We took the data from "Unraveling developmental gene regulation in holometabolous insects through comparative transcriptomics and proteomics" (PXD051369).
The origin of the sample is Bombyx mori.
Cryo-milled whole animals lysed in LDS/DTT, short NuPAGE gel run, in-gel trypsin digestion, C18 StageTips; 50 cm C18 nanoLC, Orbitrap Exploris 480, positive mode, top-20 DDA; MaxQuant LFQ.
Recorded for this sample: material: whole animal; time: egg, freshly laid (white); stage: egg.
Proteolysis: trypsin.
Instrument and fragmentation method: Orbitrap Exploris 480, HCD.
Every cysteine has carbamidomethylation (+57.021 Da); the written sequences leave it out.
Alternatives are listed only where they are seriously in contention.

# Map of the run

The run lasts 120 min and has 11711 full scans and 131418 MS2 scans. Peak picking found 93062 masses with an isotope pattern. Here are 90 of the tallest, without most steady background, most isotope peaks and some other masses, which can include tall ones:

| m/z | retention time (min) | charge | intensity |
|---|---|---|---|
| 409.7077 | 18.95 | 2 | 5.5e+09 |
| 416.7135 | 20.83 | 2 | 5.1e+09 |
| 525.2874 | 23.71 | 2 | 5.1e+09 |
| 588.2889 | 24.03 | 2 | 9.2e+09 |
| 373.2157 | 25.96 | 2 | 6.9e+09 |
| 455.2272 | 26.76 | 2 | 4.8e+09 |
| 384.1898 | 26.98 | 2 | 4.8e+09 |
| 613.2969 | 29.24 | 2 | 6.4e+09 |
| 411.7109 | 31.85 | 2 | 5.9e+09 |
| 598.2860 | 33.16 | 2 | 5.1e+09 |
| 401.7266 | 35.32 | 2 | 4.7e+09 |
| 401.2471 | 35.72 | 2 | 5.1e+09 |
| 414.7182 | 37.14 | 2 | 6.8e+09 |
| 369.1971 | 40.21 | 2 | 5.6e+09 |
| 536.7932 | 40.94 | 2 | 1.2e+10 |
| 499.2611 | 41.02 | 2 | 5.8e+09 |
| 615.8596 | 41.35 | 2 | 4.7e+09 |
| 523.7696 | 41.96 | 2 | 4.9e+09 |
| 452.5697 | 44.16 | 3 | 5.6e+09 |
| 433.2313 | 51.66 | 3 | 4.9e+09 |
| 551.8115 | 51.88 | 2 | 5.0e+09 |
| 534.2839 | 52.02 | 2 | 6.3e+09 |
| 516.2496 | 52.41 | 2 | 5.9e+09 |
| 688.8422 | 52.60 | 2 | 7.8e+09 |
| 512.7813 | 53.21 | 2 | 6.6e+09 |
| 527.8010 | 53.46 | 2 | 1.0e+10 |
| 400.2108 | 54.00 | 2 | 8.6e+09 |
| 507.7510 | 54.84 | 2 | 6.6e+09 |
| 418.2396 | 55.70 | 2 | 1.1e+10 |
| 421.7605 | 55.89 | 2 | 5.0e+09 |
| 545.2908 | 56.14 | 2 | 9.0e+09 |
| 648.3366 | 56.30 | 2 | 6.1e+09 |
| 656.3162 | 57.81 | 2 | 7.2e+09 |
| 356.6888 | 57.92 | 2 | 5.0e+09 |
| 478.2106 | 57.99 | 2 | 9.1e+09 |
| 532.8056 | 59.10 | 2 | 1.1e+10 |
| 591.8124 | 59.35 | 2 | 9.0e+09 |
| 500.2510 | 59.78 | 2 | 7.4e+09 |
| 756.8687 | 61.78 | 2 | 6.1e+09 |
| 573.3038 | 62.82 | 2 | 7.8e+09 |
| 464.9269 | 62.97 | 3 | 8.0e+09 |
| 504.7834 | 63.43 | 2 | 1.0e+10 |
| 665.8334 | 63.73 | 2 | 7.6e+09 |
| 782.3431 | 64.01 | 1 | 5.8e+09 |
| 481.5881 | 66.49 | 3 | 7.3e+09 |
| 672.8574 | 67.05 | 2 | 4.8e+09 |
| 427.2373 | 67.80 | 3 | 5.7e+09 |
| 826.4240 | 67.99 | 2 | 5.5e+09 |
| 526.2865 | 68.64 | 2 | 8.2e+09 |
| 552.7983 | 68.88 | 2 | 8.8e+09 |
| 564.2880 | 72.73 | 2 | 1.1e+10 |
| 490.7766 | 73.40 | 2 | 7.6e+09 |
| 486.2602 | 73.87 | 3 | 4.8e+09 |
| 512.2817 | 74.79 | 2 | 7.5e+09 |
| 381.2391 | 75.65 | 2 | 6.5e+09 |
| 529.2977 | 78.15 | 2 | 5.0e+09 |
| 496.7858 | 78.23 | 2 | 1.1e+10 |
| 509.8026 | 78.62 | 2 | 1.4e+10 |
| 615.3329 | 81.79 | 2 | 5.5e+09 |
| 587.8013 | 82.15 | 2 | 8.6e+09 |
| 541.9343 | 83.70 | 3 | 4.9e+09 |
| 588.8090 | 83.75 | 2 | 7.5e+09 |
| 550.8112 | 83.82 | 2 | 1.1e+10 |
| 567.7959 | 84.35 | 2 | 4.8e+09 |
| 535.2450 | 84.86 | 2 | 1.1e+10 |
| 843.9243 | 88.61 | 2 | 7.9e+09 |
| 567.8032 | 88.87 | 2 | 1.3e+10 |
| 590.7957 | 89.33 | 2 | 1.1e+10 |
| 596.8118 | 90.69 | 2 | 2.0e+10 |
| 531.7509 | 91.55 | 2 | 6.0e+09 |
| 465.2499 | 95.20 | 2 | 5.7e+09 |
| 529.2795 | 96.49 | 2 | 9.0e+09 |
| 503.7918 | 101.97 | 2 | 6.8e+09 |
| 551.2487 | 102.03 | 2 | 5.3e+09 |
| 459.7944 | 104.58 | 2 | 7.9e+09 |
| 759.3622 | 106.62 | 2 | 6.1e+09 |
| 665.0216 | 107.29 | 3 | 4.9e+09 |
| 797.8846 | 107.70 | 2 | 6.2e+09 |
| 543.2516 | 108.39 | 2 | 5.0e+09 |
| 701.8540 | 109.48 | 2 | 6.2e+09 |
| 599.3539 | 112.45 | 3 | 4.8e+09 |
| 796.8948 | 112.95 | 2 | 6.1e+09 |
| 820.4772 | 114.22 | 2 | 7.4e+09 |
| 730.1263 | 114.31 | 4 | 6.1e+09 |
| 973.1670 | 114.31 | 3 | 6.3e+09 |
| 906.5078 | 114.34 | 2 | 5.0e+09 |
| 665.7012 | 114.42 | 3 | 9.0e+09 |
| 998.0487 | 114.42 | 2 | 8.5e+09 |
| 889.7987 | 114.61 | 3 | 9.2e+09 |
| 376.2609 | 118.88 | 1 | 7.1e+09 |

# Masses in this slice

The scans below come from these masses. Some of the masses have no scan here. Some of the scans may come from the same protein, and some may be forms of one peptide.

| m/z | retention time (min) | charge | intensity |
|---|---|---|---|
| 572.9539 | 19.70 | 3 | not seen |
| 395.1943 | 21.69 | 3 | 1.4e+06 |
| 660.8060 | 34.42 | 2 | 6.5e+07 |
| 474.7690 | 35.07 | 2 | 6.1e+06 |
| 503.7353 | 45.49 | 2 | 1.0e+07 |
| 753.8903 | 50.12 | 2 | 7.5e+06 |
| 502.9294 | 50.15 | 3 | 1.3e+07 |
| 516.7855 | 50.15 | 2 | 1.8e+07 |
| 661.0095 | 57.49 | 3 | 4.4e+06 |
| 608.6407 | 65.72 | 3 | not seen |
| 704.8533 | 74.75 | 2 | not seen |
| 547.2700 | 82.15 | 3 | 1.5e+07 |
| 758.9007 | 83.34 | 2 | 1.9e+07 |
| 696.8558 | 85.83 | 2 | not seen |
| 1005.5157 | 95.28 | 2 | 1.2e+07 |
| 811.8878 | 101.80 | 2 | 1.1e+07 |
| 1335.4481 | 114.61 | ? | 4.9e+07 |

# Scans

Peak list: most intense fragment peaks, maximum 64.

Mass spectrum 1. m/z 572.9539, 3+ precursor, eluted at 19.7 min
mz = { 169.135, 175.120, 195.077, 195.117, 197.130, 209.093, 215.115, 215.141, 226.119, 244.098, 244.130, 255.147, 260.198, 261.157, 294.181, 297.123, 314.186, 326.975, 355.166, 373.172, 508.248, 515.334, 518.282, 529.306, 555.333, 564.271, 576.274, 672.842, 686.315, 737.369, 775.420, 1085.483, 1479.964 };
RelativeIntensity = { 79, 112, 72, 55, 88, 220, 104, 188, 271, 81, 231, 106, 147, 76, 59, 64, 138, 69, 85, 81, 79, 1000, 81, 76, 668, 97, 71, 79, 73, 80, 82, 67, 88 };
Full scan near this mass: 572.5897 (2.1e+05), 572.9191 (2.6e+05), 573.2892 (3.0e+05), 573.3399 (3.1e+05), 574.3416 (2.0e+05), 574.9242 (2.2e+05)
Best hit: DKEGQQQQEKEELK, probability 90%
Explained peaks: 226.12 [b2-H2O], 244.13 [b2], 260.20 [y2], 355.17 [b3-H2O], 373.17 [b3], 518.28 [y4], 672.84 [y11(2+)], 686.32 [b6], 737.37 [y12(2+)], 775.42 [y6]

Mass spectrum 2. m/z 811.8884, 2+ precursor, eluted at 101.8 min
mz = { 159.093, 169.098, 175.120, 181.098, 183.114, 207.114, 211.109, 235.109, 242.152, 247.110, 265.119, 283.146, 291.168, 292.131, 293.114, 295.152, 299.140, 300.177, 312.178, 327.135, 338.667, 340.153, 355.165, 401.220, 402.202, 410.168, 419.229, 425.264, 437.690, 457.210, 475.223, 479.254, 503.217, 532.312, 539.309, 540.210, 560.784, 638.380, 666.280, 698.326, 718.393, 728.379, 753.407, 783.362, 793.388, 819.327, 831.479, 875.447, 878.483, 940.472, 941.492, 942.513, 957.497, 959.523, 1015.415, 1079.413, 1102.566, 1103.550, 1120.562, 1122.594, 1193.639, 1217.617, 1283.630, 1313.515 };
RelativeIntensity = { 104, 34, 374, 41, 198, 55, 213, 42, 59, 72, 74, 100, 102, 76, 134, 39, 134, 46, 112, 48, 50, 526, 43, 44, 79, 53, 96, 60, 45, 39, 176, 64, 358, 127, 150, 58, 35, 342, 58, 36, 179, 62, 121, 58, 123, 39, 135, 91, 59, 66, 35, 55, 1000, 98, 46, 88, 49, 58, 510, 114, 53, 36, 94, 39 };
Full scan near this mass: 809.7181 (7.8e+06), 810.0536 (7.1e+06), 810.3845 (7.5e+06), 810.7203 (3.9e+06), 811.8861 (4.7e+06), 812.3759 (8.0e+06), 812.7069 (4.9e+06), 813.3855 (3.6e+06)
Best hit: [Gln->pyro-Glu]-QVEYYFGDVNLHR, probability 99%
Explained peaks: 175.12 [y1], 183.11 [a2], 211.11 [b2], 265.12 [int EY-CO], 293.11 [int EY], 295.15 [y2-NH3], 299.14 [int YY-CO], 312.18 [y2], 327.14 [int YY], 340.15 [b3], 425.26 [y3], 475.22 [a4], 479.25 [y8(2+)], 503.22 [b4], 539.31 [y4], 560.78 [y9(2+)], 638.38 [y5], 666.28 [b5], 698.33 [y11-NH3(2+)], 753.41 [y6], 940.47 [y8-NH3], 957.50 [y8], 1120.56 [y9], 1283.63 [y10]

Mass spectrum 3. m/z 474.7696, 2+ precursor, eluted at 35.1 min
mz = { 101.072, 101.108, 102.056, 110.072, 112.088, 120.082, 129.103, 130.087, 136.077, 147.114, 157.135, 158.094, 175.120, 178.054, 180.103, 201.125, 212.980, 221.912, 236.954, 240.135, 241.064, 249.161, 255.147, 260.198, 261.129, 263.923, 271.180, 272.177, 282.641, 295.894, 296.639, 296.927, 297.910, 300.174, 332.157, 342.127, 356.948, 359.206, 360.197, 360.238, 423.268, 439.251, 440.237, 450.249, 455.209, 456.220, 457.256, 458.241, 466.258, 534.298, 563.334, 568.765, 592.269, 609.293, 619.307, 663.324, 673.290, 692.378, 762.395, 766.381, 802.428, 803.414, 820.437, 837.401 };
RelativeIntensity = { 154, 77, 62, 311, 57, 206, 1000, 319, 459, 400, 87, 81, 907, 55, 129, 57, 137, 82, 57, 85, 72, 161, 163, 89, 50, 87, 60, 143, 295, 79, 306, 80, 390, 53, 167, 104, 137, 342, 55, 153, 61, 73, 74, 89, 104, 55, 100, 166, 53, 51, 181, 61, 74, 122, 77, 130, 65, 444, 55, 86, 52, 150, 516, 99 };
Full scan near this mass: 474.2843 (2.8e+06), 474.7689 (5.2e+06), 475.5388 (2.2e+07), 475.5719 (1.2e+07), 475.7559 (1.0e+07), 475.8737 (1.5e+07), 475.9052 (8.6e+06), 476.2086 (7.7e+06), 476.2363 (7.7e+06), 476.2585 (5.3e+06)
Best hit: KQELFQR, probability 99%
Explained peaks: 101.07 [Imm-Q], 101.11 [a1], 102.06 [Imm-E], 112.09 [Imm-R-NH3], 120.08 [Imm-F], 158.09 [y1-NH3], 175.12 [y1], 240.14 [b2-NH3], 450.25 [y3], 466.26 [precursor-NH3(2+)], 563.33 [y4], 692.38 [y5], 802.43 [y6-H2O], 803.41 [y6-NH3], 820.44 [y6]

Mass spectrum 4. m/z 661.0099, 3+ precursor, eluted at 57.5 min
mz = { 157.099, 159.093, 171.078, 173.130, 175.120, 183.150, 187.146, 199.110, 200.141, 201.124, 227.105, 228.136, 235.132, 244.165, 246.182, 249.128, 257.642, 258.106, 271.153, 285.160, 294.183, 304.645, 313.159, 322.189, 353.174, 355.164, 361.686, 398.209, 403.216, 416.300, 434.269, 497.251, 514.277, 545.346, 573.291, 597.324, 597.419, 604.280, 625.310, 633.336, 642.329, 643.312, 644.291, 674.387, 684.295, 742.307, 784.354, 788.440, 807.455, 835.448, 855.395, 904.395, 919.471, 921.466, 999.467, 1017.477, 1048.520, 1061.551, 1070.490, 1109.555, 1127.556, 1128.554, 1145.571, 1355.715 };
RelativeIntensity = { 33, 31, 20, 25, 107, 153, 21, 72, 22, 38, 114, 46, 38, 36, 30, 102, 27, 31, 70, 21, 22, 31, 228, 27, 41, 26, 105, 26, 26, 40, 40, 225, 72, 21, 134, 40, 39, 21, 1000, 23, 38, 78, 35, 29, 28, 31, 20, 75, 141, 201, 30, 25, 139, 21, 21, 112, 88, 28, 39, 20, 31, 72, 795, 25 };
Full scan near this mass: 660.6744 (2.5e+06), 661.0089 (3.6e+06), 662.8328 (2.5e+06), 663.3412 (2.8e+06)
Best hit: RNPEQPLPEMNEELRK via the M+1 peak, probability 99%
Explained peaks: 199.11 [int PE-CO], 200.14 [y3-NH3(2+)], 227.11 [int PE], 249.13 [b4(2+)], 271.15 [b2], 304.65 [b5-NH3(2+)], 313.16 [b5(2+)], 353.17 [b6-NH3(2+)], 355.16 [int PEQ], 361.69 [b6(2+)], 416.30 [y3], 497.25 [b4], 545.35 [y4], 573.29 [y9(2+)], 625.31 [b5], 674.39 [y5], 788.44 [y6], 807.46 [a7], 835.45 [b7], 919.47 [y7], 1048.52 [y8], 1061.55 [b9], 1127.56 [y9-H2O], 1128.55 [y9-NH3], 1145.57 [y9], 1355.72 [y11]

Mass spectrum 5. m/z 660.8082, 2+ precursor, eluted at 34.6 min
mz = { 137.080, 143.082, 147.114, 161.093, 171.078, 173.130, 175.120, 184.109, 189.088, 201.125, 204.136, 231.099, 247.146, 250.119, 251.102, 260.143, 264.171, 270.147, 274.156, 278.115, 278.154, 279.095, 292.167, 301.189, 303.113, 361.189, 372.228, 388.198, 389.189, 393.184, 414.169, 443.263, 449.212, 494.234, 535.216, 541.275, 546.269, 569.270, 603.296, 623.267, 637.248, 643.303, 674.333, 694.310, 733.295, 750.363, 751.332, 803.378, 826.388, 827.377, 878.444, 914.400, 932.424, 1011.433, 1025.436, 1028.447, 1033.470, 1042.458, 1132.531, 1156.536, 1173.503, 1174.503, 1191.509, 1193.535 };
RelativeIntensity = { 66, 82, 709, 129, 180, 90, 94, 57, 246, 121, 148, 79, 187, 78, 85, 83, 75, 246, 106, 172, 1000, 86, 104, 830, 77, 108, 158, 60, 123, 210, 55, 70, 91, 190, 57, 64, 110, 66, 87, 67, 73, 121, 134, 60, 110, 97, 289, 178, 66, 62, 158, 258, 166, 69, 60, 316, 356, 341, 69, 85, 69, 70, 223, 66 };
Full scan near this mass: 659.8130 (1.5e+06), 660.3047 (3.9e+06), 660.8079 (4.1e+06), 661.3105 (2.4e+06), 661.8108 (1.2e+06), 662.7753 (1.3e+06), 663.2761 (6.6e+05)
Best hit: STVTEEACAAPGK, probability 90%
Explained peaks: 143.08 [int AA], 147.11 [y1], 161.09 [a2], 171.08 [b2-H2O], 173.13 [int TV-CO], 189.09 [b2], 201.13 [int TV], 204.14 [y2], 231.10 [int TE], 270.15 [b3-H2O], 301.19 [y3], 303.11 [int ACA], 372.23 [y4], 393.18 [y8-H2O(2+)], 443.26 [y5], 603.30 [y6], 674.33 [y7], 803.38 [y8], 914.40 [y9-H2O], 932.42 [y9], 1033.47 [y10], 1132.53 [y11], 1174.50 [b12]

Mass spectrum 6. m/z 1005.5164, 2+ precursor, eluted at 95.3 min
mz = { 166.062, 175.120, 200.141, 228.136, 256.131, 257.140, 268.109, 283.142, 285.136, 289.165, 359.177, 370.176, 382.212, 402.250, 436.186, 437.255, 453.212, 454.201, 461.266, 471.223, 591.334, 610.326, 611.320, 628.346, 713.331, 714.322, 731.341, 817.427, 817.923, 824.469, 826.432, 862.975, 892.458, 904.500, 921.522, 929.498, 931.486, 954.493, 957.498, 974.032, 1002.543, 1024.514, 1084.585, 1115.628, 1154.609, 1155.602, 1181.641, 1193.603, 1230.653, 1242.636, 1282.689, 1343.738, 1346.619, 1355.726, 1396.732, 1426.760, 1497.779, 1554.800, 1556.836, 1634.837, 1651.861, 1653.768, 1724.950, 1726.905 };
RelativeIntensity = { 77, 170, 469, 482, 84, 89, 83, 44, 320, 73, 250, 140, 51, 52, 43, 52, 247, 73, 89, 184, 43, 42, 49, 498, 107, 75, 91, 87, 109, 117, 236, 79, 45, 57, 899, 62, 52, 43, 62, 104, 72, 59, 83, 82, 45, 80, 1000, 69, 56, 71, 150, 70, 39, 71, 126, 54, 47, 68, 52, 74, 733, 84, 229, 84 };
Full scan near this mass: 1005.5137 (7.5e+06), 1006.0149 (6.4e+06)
Best hit: NLMPGTNTPYPPVPENIR, probability 99%
Explained peaks: 175.12 [y1], 200.14 [a2], 228.14 [b2], 256.13 [int PGT], 359.18 [b3], 370.18 [int PGTN], 402.25 [y3], 471.22 [int PGTNT], 611.32 [y5-NH3], 628.35 [y5], 817.43 [y15-H2O(2+)], 817.92 [y15-NH3(2+)], 824.47 [y7], 826.43 [y15(2+)], 904.50 [y8-NH3], 921.52 [y8], 1084.59 [y9], 1181.64 [y10], 1282.69 [y11], 1396.73 [y12], 1497.78 [y13], 1554.80 [y14], 1634.84 [y15-NH3], 1651.86 [y15]
Another precursor seems to contribute: FHPAGGVLDLSNNGLTQLR (2+), giving 285.14 [b2], 1002.54 [y9], 1115.63 [y10], 1230.65 [y11], 1343.74 [y12], 1724.95 [y17]

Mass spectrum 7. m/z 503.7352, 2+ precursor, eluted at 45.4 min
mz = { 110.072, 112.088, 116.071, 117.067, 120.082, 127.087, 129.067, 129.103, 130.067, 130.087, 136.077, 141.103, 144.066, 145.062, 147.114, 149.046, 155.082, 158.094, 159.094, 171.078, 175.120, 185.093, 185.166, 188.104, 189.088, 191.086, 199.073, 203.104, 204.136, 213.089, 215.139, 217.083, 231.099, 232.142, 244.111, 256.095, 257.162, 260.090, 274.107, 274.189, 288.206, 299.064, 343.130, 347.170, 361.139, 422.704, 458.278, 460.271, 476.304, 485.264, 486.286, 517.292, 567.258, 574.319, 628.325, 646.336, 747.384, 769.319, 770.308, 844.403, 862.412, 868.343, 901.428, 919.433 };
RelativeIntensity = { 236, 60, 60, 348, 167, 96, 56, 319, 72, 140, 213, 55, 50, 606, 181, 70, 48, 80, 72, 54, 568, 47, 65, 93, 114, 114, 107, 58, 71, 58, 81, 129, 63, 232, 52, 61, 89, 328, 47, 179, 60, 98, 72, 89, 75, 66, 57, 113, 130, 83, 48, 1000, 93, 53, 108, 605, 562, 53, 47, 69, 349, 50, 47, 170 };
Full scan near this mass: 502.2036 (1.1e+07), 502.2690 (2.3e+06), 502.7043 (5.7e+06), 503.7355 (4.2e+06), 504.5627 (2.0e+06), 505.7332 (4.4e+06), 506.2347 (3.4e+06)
Best hit: SGDTEGWVR, probability 99%
Explained peaks: 112.09 [Imm-R-NH3], 117.07 [a2], 145.06 [b2], 158.09 [y1-NH3], 159.09 [Imm-W], 175.12 [y1], 189.09 [int DT-CO], 199.07 [int DT-H2O], 203.10 [int TE-CO], 213.09 [int TE-H2O], 217.08 [int DT], 231.10 [int TE], 244.11 [int GW], 256.10 [int GDT-H2O], 257.16 [y2-NH3], 260.09 [b3], 274.11 [int GDT], 274.19 [y2], 343.13 [b4-H2O], 361.14 [b4], 422.70 [y7-H2O(2+)], 460.27 [y3], 517.29 [y4], 628.33 [y5-H2O], 646.34 [y5], 747.38 [y6], 844.40 [y7-H2O], 862.41 [y7], 901.43 [y8-H2O], 919.43 [y8]

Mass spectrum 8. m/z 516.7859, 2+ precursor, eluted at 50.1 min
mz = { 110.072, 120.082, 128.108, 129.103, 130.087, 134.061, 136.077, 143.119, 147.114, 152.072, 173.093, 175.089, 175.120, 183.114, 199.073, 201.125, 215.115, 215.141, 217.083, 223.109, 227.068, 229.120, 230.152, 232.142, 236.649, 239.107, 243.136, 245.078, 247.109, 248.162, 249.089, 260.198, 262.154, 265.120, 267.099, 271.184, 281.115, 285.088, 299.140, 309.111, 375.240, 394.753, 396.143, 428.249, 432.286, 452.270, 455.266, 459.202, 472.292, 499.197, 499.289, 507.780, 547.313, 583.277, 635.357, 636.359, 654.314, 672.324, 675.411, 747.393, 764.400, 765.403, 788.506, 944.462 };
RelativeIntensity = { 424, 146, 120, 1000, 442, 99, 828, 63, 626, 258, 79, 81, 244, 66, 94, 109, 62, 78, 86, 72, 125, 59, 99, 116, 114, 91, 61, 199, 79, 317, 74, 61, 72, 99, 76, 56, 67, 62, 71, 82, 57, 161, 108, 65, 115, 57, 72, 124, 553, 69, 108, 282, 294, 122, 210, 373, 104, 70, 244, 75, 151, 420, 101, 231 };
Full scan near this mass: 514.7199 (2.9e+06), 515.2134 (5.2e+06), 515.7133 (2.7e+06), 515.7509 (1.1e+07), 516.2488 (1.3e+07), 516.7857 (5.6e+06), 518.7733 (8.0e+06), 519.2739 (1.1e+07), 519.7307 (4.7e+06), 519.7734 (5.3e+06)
Best hit: EDLKDALTK, probability 99%
Explained peaks: 129.10 [y1-H2O], 130.09 [y1-NH3], 147.11 [y1], 217.08 [a2], 227.07 [b2-H2O], 230.15 [y2-H2O], 245.08 [b2], 248.16 [y2], 394.75 [y7(2+)], 432.29 [y4], 507.78 [precursor-H2O(2+)], 547.31 [y5], 583.28 [b5-H2O], 654.31 [b6-H2O], 672.32 [b6], 675.41 [y6]

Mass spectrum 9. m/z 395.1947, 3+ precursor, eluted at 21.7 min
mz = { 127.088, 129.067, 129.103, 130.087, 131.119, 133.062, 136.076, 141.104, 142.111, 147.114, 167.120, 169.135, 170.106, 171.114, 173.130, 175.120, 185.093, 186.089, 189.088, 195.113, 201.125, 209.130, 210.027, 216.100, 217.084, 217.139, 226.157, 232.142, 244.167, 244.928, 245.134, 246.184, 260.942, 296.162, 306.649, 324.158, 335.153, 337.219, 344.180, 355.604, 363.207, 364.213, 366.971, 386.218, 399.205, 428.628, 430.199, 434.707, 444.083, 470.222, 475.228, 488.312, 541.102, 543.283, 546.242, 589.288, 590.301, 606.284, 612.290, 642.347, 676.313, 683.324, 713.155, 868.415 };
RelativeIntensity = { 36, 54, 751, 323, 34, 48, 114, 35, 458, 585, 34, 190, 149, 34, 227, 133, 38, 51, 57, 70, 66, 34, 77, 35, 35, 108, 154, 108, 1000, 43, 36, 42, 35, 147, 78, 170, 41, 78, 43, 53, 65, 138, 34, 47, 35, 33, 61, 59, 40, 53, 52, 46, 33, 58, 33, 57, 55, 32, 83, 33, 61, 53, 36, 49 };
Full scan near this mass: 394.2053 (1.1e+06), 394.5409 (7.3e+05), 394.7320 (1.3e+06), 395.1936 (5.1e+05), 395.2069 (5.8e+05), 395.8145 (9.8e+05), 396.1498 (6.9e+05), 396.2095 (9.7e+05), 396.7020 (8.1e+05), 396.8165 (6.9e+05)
Best hit: IMAGGAAHQDGR, probability 90%
Explained peaks: 175.12 [y1], 217.14 [a2], 232.14 [y2], 245.13 [b2], 306.65 [y5(2+)], 434.71 [y9(2+)], 470.22 [y10(2+)], 475.23 [y4], 612.29 [y5], 683.32 [y6], 868.42 [y9]

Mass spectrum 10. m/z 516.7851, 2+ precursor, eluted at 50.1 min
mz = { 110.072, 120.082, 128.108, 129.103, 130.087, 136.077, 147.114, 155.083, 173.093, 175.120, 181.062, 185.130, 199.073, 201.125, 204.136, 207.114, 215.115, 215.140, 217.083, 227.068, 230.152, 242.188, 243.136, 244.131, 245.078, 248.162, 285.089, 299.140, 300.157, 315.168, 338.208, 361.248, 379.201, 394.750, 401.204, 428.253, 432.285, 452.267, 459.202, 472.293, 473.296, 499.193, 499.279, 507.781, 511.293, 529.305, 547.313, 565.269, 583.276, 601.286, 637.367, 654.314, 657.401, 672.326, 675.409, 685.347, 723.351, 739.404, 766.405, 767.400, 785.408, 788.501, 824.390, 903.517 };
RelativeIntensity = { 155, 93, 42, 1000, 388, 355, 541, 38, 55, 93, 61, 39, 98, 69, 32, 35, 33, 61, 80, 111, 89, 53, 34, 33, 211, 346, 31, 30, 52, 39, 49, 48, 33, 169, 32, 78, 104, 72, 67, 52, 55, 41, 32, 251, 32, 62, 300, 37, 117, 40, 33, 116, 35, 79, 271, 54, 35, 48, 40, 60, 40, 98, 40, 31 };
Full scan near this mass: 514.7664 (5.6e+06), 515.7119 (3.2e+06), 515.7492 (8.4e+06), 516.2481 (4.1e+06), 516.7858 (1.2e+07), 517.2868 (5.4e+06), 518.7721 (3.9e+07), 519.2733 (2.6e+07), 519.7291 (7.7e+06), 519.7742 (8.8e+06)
The same precursor as scan 8 and at about the same time. Shared peaks include scan 8's b2, b6, y1, y2, y4, y5, y6 and y7(2+).
Best hit: EDLKDALTK, probability 99%
Explained peaks: 129.10 [y1-H2O], 130.09 [y1-NH3], 147.11 [y1], 185.13 [int AL], 215.14 [int LT], 217.08 [a2], 227.07 [b2-H2O], 230.15 [y2-H2O], 242.19 [int LK], 244.13 [int KD], 245.08 [b2], 248.16 [y2], 300.16 [int DAL], 315.17 [int KDA], 338.21 [y6(2+)], 361.25 [y3], 394.75 [y7(2+)], 401.20 [int DALT], 428.25 [int LKDA], 432.29 [y4], 452.27 [y8(2+)], 507.78 [precursor-H2O(2+)], 529.31 [y5-H2O], 547.31 [y5], 583.28 [b5-H2O], 601.29 [b5], 654.31 [b6-H2O], 657.40 [y6-H2O], 672.33 [b6], 675.41 [y6], 767.40 [b7-H2O], 785.41 [b7], 903.52 [y8]

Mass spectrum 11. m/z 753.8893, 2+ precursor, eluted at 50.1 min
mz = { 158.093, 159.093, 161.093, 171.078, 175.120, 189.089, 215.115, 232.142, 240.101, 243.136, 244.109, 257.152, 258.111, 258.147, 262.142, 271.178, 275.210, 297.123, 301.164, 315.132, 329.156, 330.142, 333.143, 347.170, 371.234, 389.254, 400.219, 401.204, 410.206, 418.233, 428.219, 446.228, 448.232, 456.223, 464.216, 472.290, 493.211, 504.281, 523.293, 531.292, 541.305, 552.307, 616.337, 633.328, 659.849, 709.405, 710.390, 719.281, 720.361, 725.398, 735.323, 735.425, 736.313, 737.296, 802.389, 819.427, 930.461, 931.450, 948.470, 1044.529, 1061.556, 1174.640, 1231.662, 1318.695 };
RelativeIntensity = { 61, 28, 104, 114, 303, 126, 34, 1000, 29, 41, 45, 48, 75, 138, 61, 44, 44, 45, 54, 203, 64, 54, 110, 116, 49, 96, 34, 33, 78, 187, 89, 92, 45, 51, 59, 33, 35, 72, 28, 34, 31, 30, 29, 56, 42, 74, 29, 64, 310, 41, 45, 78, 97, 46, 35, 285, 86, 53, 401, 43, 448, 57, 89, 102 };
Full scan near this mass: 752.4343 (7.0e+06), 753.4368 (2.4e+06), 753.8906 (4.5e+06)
Best hit: STSGLLEVSEDNKK, probability 99%
Explained peaks: 161.09 [a2], 171.08 [b2-H2O], 189.09 [b2], 243.14 [int LE], 258.11 [b3-H2O], 258.15 [int SGL], 275.21 [y2], 315.13 [b4-H2O], 333.14 [b4], 371.23 [int SGLL], 389.25 [y3], 418.23 [a5], 428.22 [b5-H2O], 446.23 [b5], 504.28 [y4], 541.31 [b6-H2O], 616.34 [y11(2+)], 633.33 [y5], 659.85 [y12(2+)], 720.36 [y6], 819.43 [y7], 930.46 [y8-H2O], 931.45 [y8-NH3], 948.47 [y8], 1044.53 [y9-NH3], 1061.56 [y9], 1174.64 [y10], 1231.66 [y11], 1318.70 [y12]

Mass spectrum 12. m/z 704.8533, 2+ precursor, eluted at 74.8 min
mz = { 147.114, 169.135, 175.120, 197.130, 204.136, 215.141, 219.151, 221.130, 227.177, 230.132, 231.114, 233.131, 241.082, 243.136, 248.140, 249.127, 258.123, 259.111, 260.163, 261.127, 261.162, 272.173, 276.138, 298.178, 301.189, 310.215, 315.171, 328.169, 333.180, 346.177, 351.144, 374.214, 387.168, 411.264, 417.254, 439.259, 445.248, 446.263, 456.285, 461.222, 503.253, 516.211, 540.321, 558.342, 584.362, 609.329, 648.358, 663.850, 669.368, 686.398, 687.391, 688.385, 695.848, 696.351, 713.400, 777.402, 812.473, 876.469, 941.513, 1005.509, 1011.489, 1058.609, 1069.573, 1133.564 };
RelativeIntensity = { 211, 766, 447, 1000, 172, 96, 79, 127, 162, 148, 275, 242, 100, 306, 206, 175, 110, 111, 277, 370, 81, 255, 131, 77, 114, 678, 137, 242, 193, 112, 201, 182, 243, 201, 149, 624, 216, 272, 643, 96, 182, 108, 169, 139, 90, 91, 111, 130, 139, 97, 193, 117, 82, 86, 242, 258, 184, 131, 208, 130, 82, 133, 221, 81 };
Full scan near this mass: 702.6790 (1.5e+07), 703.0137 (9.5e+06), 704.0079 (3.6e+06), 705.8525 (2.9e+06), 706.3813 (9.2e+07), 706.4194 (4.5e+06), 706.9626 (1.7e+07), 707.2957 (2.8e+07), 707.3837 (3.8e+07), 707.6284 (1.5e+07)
Best hit: QFQEVENVIM[Oxidation]R, probability 99%
Explained peaks: 175.12 [y1], 248.14 [a2], 258.12 [b2-H2O], 259.11 [b2-NH3], 276.14 [b2], 387.17 [b3-NH3], 503.25 [y8(2+)], 516.21 [b4-NH3], 648.36 [y5], 695.85 [precursor-H2O(2+)], 696.35 [precursor-NH3(2+)], 713.40 [y6-CH4SO], 777.40 [y6], 812.47 [y7-CH4SO], 876.47 [y7], 941.51 [y8-CH4SO], 1005.51 [y8], 1069.57 [y9-CH4SO], 1133.56 [y9]

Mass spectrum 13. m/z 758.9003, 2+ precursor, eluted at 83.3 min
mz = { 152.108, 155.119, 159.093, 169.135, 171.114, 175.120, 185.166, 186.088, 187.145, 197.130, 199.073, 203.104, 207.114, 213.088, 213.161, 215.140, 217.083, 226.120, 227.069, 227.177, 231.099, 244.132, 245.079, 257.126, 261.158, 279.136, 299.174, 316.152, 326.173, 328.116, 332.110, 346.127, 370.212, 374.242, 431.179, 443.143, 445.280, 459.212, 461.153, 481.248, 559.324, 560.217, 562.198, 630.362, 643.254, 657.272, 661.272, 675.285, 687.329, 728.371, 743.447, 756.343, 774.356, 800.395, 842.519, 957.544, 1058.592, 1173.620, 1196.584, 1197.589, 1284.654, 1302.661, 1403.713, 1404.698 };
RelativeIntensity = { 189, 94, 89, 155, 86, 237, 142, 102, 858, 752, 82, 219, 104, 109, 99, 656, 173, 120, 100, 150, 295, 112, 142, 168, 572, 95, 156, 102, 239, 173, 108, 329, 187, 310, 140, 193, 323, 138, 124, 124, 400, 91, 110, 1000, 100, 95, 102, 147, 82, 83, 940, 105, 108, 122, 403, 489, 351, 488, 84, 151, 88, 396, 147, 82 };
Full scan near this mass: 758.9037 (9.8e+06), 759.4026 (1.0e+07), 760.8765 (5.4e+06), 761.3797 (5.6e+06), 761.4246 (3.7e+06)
Best hit: LTEDTDVIANALNK, probability 99%
Explained peaks: 185.17 [int VI-CO], 186.09 [int AN], 187.15 [a2], 197.13 [b2-H2O], 199.07 [int DT-H2O], 203.10 [int TE-CO], 213.09 [int TE-H2O], 213.16 [int VI], 215.14 [b2], 217.08 [int DT], 227.07 [int ED-H2O], 231.10 [int TE], 244.13 [y2-NH3], 245.08 [int ED], 257.13 [int ANA], 261.16 [y2], 299.17 [int IAN], 316.15 [int TDV], 326.17 [b3-H2O], 328.12 [int TED-H2O], 332.11 [int DTD], 346.13 [int TED], 370.21 [int IANA], 374.24 [y3], 431.18 [int DTDV], 445.28 [y4], 459.21 [b4], 461.15 [int EDTD], 559.32 [y5], 630.36 [y6], 657.27 [b6-H2O], 675.29 [b6], 743.45 [y7], 756.34 [b7-H2O], 774.36 [b7], 842.52 [y8], 957.54 [y9], 1058.59 [y10], 1173.62 [y11], 1284.65 [y12-H2O], 1302.66 [y12], 1403.71 [y13]

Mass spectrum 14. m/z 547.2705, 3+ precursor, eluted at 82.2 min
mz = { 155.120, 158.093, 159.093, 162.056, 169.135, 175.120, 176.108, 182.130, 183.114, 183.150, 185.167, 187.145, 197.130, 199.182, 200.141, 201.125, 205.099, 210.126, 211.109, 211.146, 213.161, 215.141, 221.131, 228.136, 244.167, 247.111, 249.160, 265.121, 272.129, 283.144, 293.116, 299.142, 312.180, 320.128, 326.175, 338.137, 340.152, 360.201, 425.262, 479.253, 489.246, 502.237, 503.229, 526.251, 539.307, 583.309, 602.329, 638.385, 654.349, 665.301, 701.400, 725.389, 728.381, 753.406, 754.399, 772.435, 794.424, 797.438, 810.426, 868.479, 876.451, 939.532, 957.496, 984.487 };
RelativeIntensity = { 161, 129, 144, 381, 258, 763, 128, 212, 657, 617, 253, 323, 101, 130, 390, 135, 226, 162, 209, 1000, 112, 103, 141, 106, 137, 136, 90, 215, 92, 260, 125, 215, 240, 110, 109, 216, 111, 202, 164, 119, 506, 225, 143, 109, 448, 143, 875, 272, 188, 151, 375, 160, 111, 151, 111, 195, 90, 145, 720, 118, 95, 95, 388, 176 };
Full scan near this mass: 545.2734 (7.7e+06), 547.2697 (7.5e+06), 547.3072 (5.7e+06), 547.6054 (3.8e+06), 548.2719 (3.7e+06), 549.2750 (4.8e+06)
Against scan 2, this peptide measures about 17.03 Da heavier. Recurring here: scan 2's y1, y2, y3, y4, y6, y8 and y8(2+). Moved by the same mass: that scan's b2 to 228.14.
Best hit: QVEYYFGDVNLHR, probability 99%
Explained peaks: 158.09 [y1-NH3], 175.12 [y1], 200.14 [a2], 210.13 [b2-H2O], 211.11 [b2-NH3], 228.14 [b2], 312.18 [y2], 320.13 [int FGD], 340.15 [b3-NH3], 425.26 [y3], 479.25 [y8(2+)], 502.24 [b4-H2O], 539.31 [y4], 665.30 [b5-H2O], 753.41 [y6], 810.43 [y7], 957.50 [y8]

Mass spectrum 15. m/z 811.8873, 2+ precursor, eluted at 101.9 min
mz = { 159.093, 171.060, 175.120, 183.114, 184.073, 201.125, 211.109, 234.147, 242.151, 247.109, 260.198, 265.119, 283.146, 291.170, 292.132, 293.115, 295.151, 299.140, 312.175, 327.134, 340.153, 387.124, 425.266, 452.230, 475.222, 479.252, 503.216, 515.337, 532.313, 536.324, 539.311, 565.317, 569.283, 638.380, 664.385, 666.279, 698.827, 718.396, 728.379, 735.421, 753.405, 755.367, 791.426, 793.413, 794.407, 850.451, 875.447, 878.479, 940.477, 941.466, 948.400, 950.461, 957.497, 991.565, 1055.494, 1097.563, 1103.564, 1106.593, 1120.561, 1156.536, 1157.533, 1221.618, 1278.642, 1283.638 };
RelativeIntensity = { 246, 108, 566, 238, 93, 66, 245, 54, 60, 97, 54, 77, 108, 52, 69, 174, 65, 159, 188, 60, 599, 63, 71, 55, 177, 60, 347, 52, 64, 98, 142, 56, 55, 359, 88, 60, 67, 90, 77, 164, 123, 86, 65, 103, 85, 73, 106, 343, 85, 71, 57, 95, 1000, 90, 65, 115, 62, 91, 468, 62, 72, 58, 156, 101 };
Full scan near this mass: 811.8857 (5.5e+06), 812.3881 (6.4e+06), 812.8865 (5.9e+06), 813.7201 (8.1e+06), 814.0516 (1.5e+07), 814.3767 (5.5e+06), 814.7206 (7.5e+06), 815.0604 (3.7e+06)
The same precursor as scan 2 and at about the same time. The peaks in common include that scan's y3, y4, y5, y6, y8, y8(2+), y9 and y10.
Best hit: [Gln->pyro-Glu]-QVEYYFGDVNLHR, probability 99%
Explained peaks: 175.12 [y1], 183.11 [a2], 211.11 [b2], 265.12 [int EY-CO], 293.12 [int EY], 295.15 [y2-NH3], 299.14 [int YY-CO], 327.13 [int YY], 340.15 [b3], 425.27 [y3], 475.22 [a4], 479.25 [y8(2+)], 503.22 [b4], 539.31 [y4], 638.38 [y5], 666.28 [b5], 753.41 [y6], 940.48 [y8-NH3], 957.50 [y8], 1120.56 [y9], 1283.64 [y10]

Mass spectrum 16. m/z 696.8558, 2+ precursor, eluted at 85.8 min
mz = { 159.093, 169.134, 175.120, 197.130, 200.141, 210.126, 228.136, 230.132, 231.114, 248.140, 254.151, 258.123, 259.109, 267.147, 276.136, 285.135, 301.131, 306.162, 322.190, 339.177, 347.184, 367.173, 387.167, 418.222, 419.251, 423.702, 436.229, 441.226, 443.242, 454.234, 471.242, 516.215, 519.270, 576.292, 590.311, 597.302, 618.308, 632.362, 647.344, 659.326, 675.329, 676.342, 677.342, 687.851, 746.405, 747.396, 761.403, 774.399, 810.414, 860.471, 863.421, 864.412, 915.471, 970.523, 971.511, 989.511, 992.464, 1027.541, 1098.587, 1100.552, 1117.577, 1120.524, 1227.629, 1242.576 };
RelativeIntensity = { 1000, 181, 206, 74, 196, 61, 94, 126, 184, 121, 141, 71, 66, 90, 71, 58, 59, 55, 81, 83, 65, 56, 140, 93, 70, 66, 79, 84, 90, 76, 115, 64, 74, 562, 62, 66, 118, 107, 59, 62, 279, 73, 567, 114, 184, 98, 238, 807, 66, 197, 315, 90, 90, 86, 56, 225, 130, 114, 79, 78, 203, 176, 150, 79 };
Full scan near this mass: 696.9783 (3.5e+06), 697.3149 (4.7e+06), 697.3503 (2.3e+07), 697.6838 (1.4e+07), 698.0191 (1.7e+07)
Against scan 12, the neutral mass is about 15.99 Da lighter. Shared peaks include that scan's b2 and y1. Moved by the same mass: scan 12's y5 to 632.36, y6 to 761.40, y7 to 860.47, y8 to 989.51, y9 to 1117.58.
Best hit: QFQEVENVIMR, probability 99%
Explained peaks: 175.12 [y1], 248.14 [a2], 258.12 [b2-H2O], 259.11 [b2-NH3], 276.14 [b2], 306.16 [y2], 387.17 [b3-NH3], 419.25 [y3], 516.22 [b4-NH3], 632.36 [y5], 687.85 [precursor-H2O(2+)], 761.40 [y6], 860.47 [y7], 971.51 [y8-H2O], 989.51 [y8], 1100.55 [y9-NH3], 1117.58 [y9]

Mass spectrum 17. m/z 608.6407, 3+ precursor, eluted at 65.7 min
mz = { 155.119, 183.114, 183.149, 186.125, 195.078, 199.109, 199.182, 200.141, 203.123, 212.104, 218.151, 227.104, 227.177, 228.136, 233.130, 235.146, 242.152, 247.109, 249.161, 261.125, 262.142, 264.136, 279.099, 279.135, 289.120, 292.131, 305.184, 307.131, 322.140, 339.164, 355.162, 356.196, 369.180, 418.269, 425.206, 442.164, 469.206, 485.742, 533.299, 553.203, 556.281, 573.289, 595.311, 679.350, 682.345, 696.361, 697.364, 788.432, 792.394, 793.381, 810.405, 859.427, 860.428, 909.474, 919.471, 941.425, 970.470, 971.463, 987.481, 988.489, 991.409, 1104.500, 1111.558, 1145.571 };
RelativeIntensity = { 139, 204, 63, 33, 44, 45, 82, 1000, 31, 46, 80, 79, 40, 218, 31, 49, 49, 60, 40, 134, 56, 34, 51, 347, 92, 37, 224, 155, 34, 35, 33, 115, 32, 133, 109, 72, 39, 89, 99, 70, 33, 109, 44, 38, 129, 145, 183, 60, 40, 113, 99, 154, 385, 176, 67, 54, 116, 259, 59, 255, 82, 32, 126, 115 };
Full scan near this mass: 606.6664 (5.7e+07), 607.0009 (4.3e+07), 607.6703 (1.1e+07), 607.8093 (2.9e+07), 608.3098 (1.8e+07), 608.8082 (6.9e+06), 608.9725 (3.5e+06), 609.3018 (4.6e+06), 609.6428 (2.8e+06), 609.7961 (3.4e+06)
Best hit: NPEQPLPEMNEELRK, probability 90%
Explained peaks: 195.08 [b2-NH3], 200.14 [y3-NH3(2+)], 212.10 [b2], 355.16 [int PEQ], 469.21 [b4], 573.29 [y9(2+)], 679.35 [b6], 788.43 [y6], 919.47 [y7], 1145.57 [y9]

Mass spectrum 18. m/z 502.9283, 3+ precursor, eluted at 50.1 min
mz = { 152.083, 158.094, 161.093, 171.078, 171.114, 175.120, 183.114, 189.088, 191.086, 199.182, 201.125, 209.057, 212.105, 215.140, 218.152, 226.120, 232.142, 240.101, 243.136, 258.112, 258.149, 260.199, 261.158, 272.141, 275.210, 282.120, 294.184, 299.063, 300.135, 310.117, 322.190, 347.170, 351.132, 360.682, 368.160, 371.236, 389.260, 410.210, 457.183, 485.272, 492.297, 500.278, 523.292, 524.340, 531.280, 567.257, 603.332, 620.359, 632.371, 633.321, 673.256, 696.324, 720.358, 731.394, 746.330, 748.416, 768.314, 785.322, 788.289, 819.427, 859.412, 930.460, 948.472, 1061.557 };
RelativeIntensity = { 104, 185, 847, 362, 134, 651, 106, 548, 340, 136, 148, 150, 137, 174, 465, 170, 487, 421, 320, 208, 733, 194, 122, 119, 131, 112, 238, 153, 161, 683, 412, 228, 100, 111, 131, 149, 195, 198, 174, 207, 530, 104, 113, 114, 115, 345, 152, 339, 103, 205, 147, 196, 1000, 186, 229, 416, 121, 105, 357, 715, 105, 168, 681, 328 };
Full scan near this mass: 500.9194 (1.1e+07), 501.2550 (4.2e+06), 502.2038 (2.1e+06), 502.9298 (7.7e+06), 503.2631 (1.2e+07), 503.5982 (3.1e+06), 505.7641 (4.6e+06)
The same neutral mass as scan 11, in a different charge state and at about the same time. The peaks in common include scan 11's b2, y2, y5, y6, y7, y8 and y9.
Best hit: STSGLLEVSEDNKK, probability 99%
Explained peaks: 161.09 [a2], 171.08 [b2-H2O], 189.09 [b2], 258.11 [b3-H2O], 258.15 [int SGL], 275.21 [y2], 360.68 [y6(2+)], 531.28 [y9(2+)], 633.32 [y5], 720.36 [y6], 819.43 [y7], 930.46 [y8-H2O], 948.47 [y8], 1061.56 [y9]

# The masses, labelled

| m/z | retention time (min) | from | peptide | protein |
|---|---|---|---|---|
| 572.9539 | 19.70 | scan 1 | DKEGQQQQEKEELK | La protein homolog (A0A8R1WIK7) |
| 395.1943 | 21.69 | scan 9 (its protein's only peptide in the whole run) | IMAGGAAHQDGR | Disks large 1 tumor suppressor protein (A0A8R2LZ14) (rests on one peptide) |
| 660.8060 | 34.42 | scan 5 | STVTEEACAAPGK | Uncharacterized protein (A0A8R1WJX9) |
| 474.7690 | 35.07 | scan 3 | KQELFQR | Uncharacterized protein (A0A8R1WJX9) |
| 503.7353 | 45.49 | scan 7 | SGDTEGWVR | La protein homolog (A0A8R1WIK7) |
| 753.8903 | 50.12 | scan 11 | STSGLLEVSEDNKK | La protein homolog (A0A8R1WIK7) |
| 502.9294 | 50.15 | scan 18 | STSGLLEVSEDNKK | La protein homolog (A0A8R1WIK7) |
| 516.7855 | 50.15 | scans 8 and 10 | EDLKDALTK | La protein homolog (A0A8R1WIK7) |
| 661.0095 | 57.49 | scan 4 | RNPEQPLPEMNEELRK via the M+1 peak | La protein homolog (A0A8R1WIK7) |
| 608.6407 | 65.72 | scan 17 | NPEQPLPEMNEELRK | La protein homolog (A0A8R1WIK7) |
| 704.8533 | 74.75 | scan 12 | QFQEVENVIM[Oxidation]R | La protein homolog (A0A8R1WIK7) |
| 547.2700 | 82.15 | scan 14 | QVEYYFGDVNLHR | La protein homolog (A0A8R1WIK7) |
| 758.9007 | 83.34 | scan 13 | LTEDTDVIANALNK | La protein homolog (A0A8R1WIK7) |
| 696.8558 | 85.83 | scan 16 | QFQEVENVIMR | La protein homolog (A0A8R1WIK7) |
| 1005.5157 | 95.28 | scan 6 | NLMPGTNTPYPPVPENIR | Uncharacterized protein (A0A8R1WJX9) |
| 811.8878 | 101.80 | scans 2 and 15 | [Gln->pyro-Glu]-QVEYYFGDVNLHR | La protein homolog (A0A8R1WIK7) |
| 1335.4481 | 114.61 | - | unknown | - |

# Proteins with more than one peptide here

- Scans 1, 2, 4, 7, 8, 10, 11, 12, 13, 14, 15, 16, 17 and 18: 9 peptides of La protein homolog (A0A8R1WIK7). These scans cover residues 36-48, 77-104, 107-122, 149-159, 230-243, 262-270 and 282-290 of its 380 residues.
- Scans 3, 5 and 6: 3 peptides of Uncharacterized protein (101744608, A0A8R1WJX9). These scans cover residues 46-58, 60-77 and 79-85 of its 130 residues.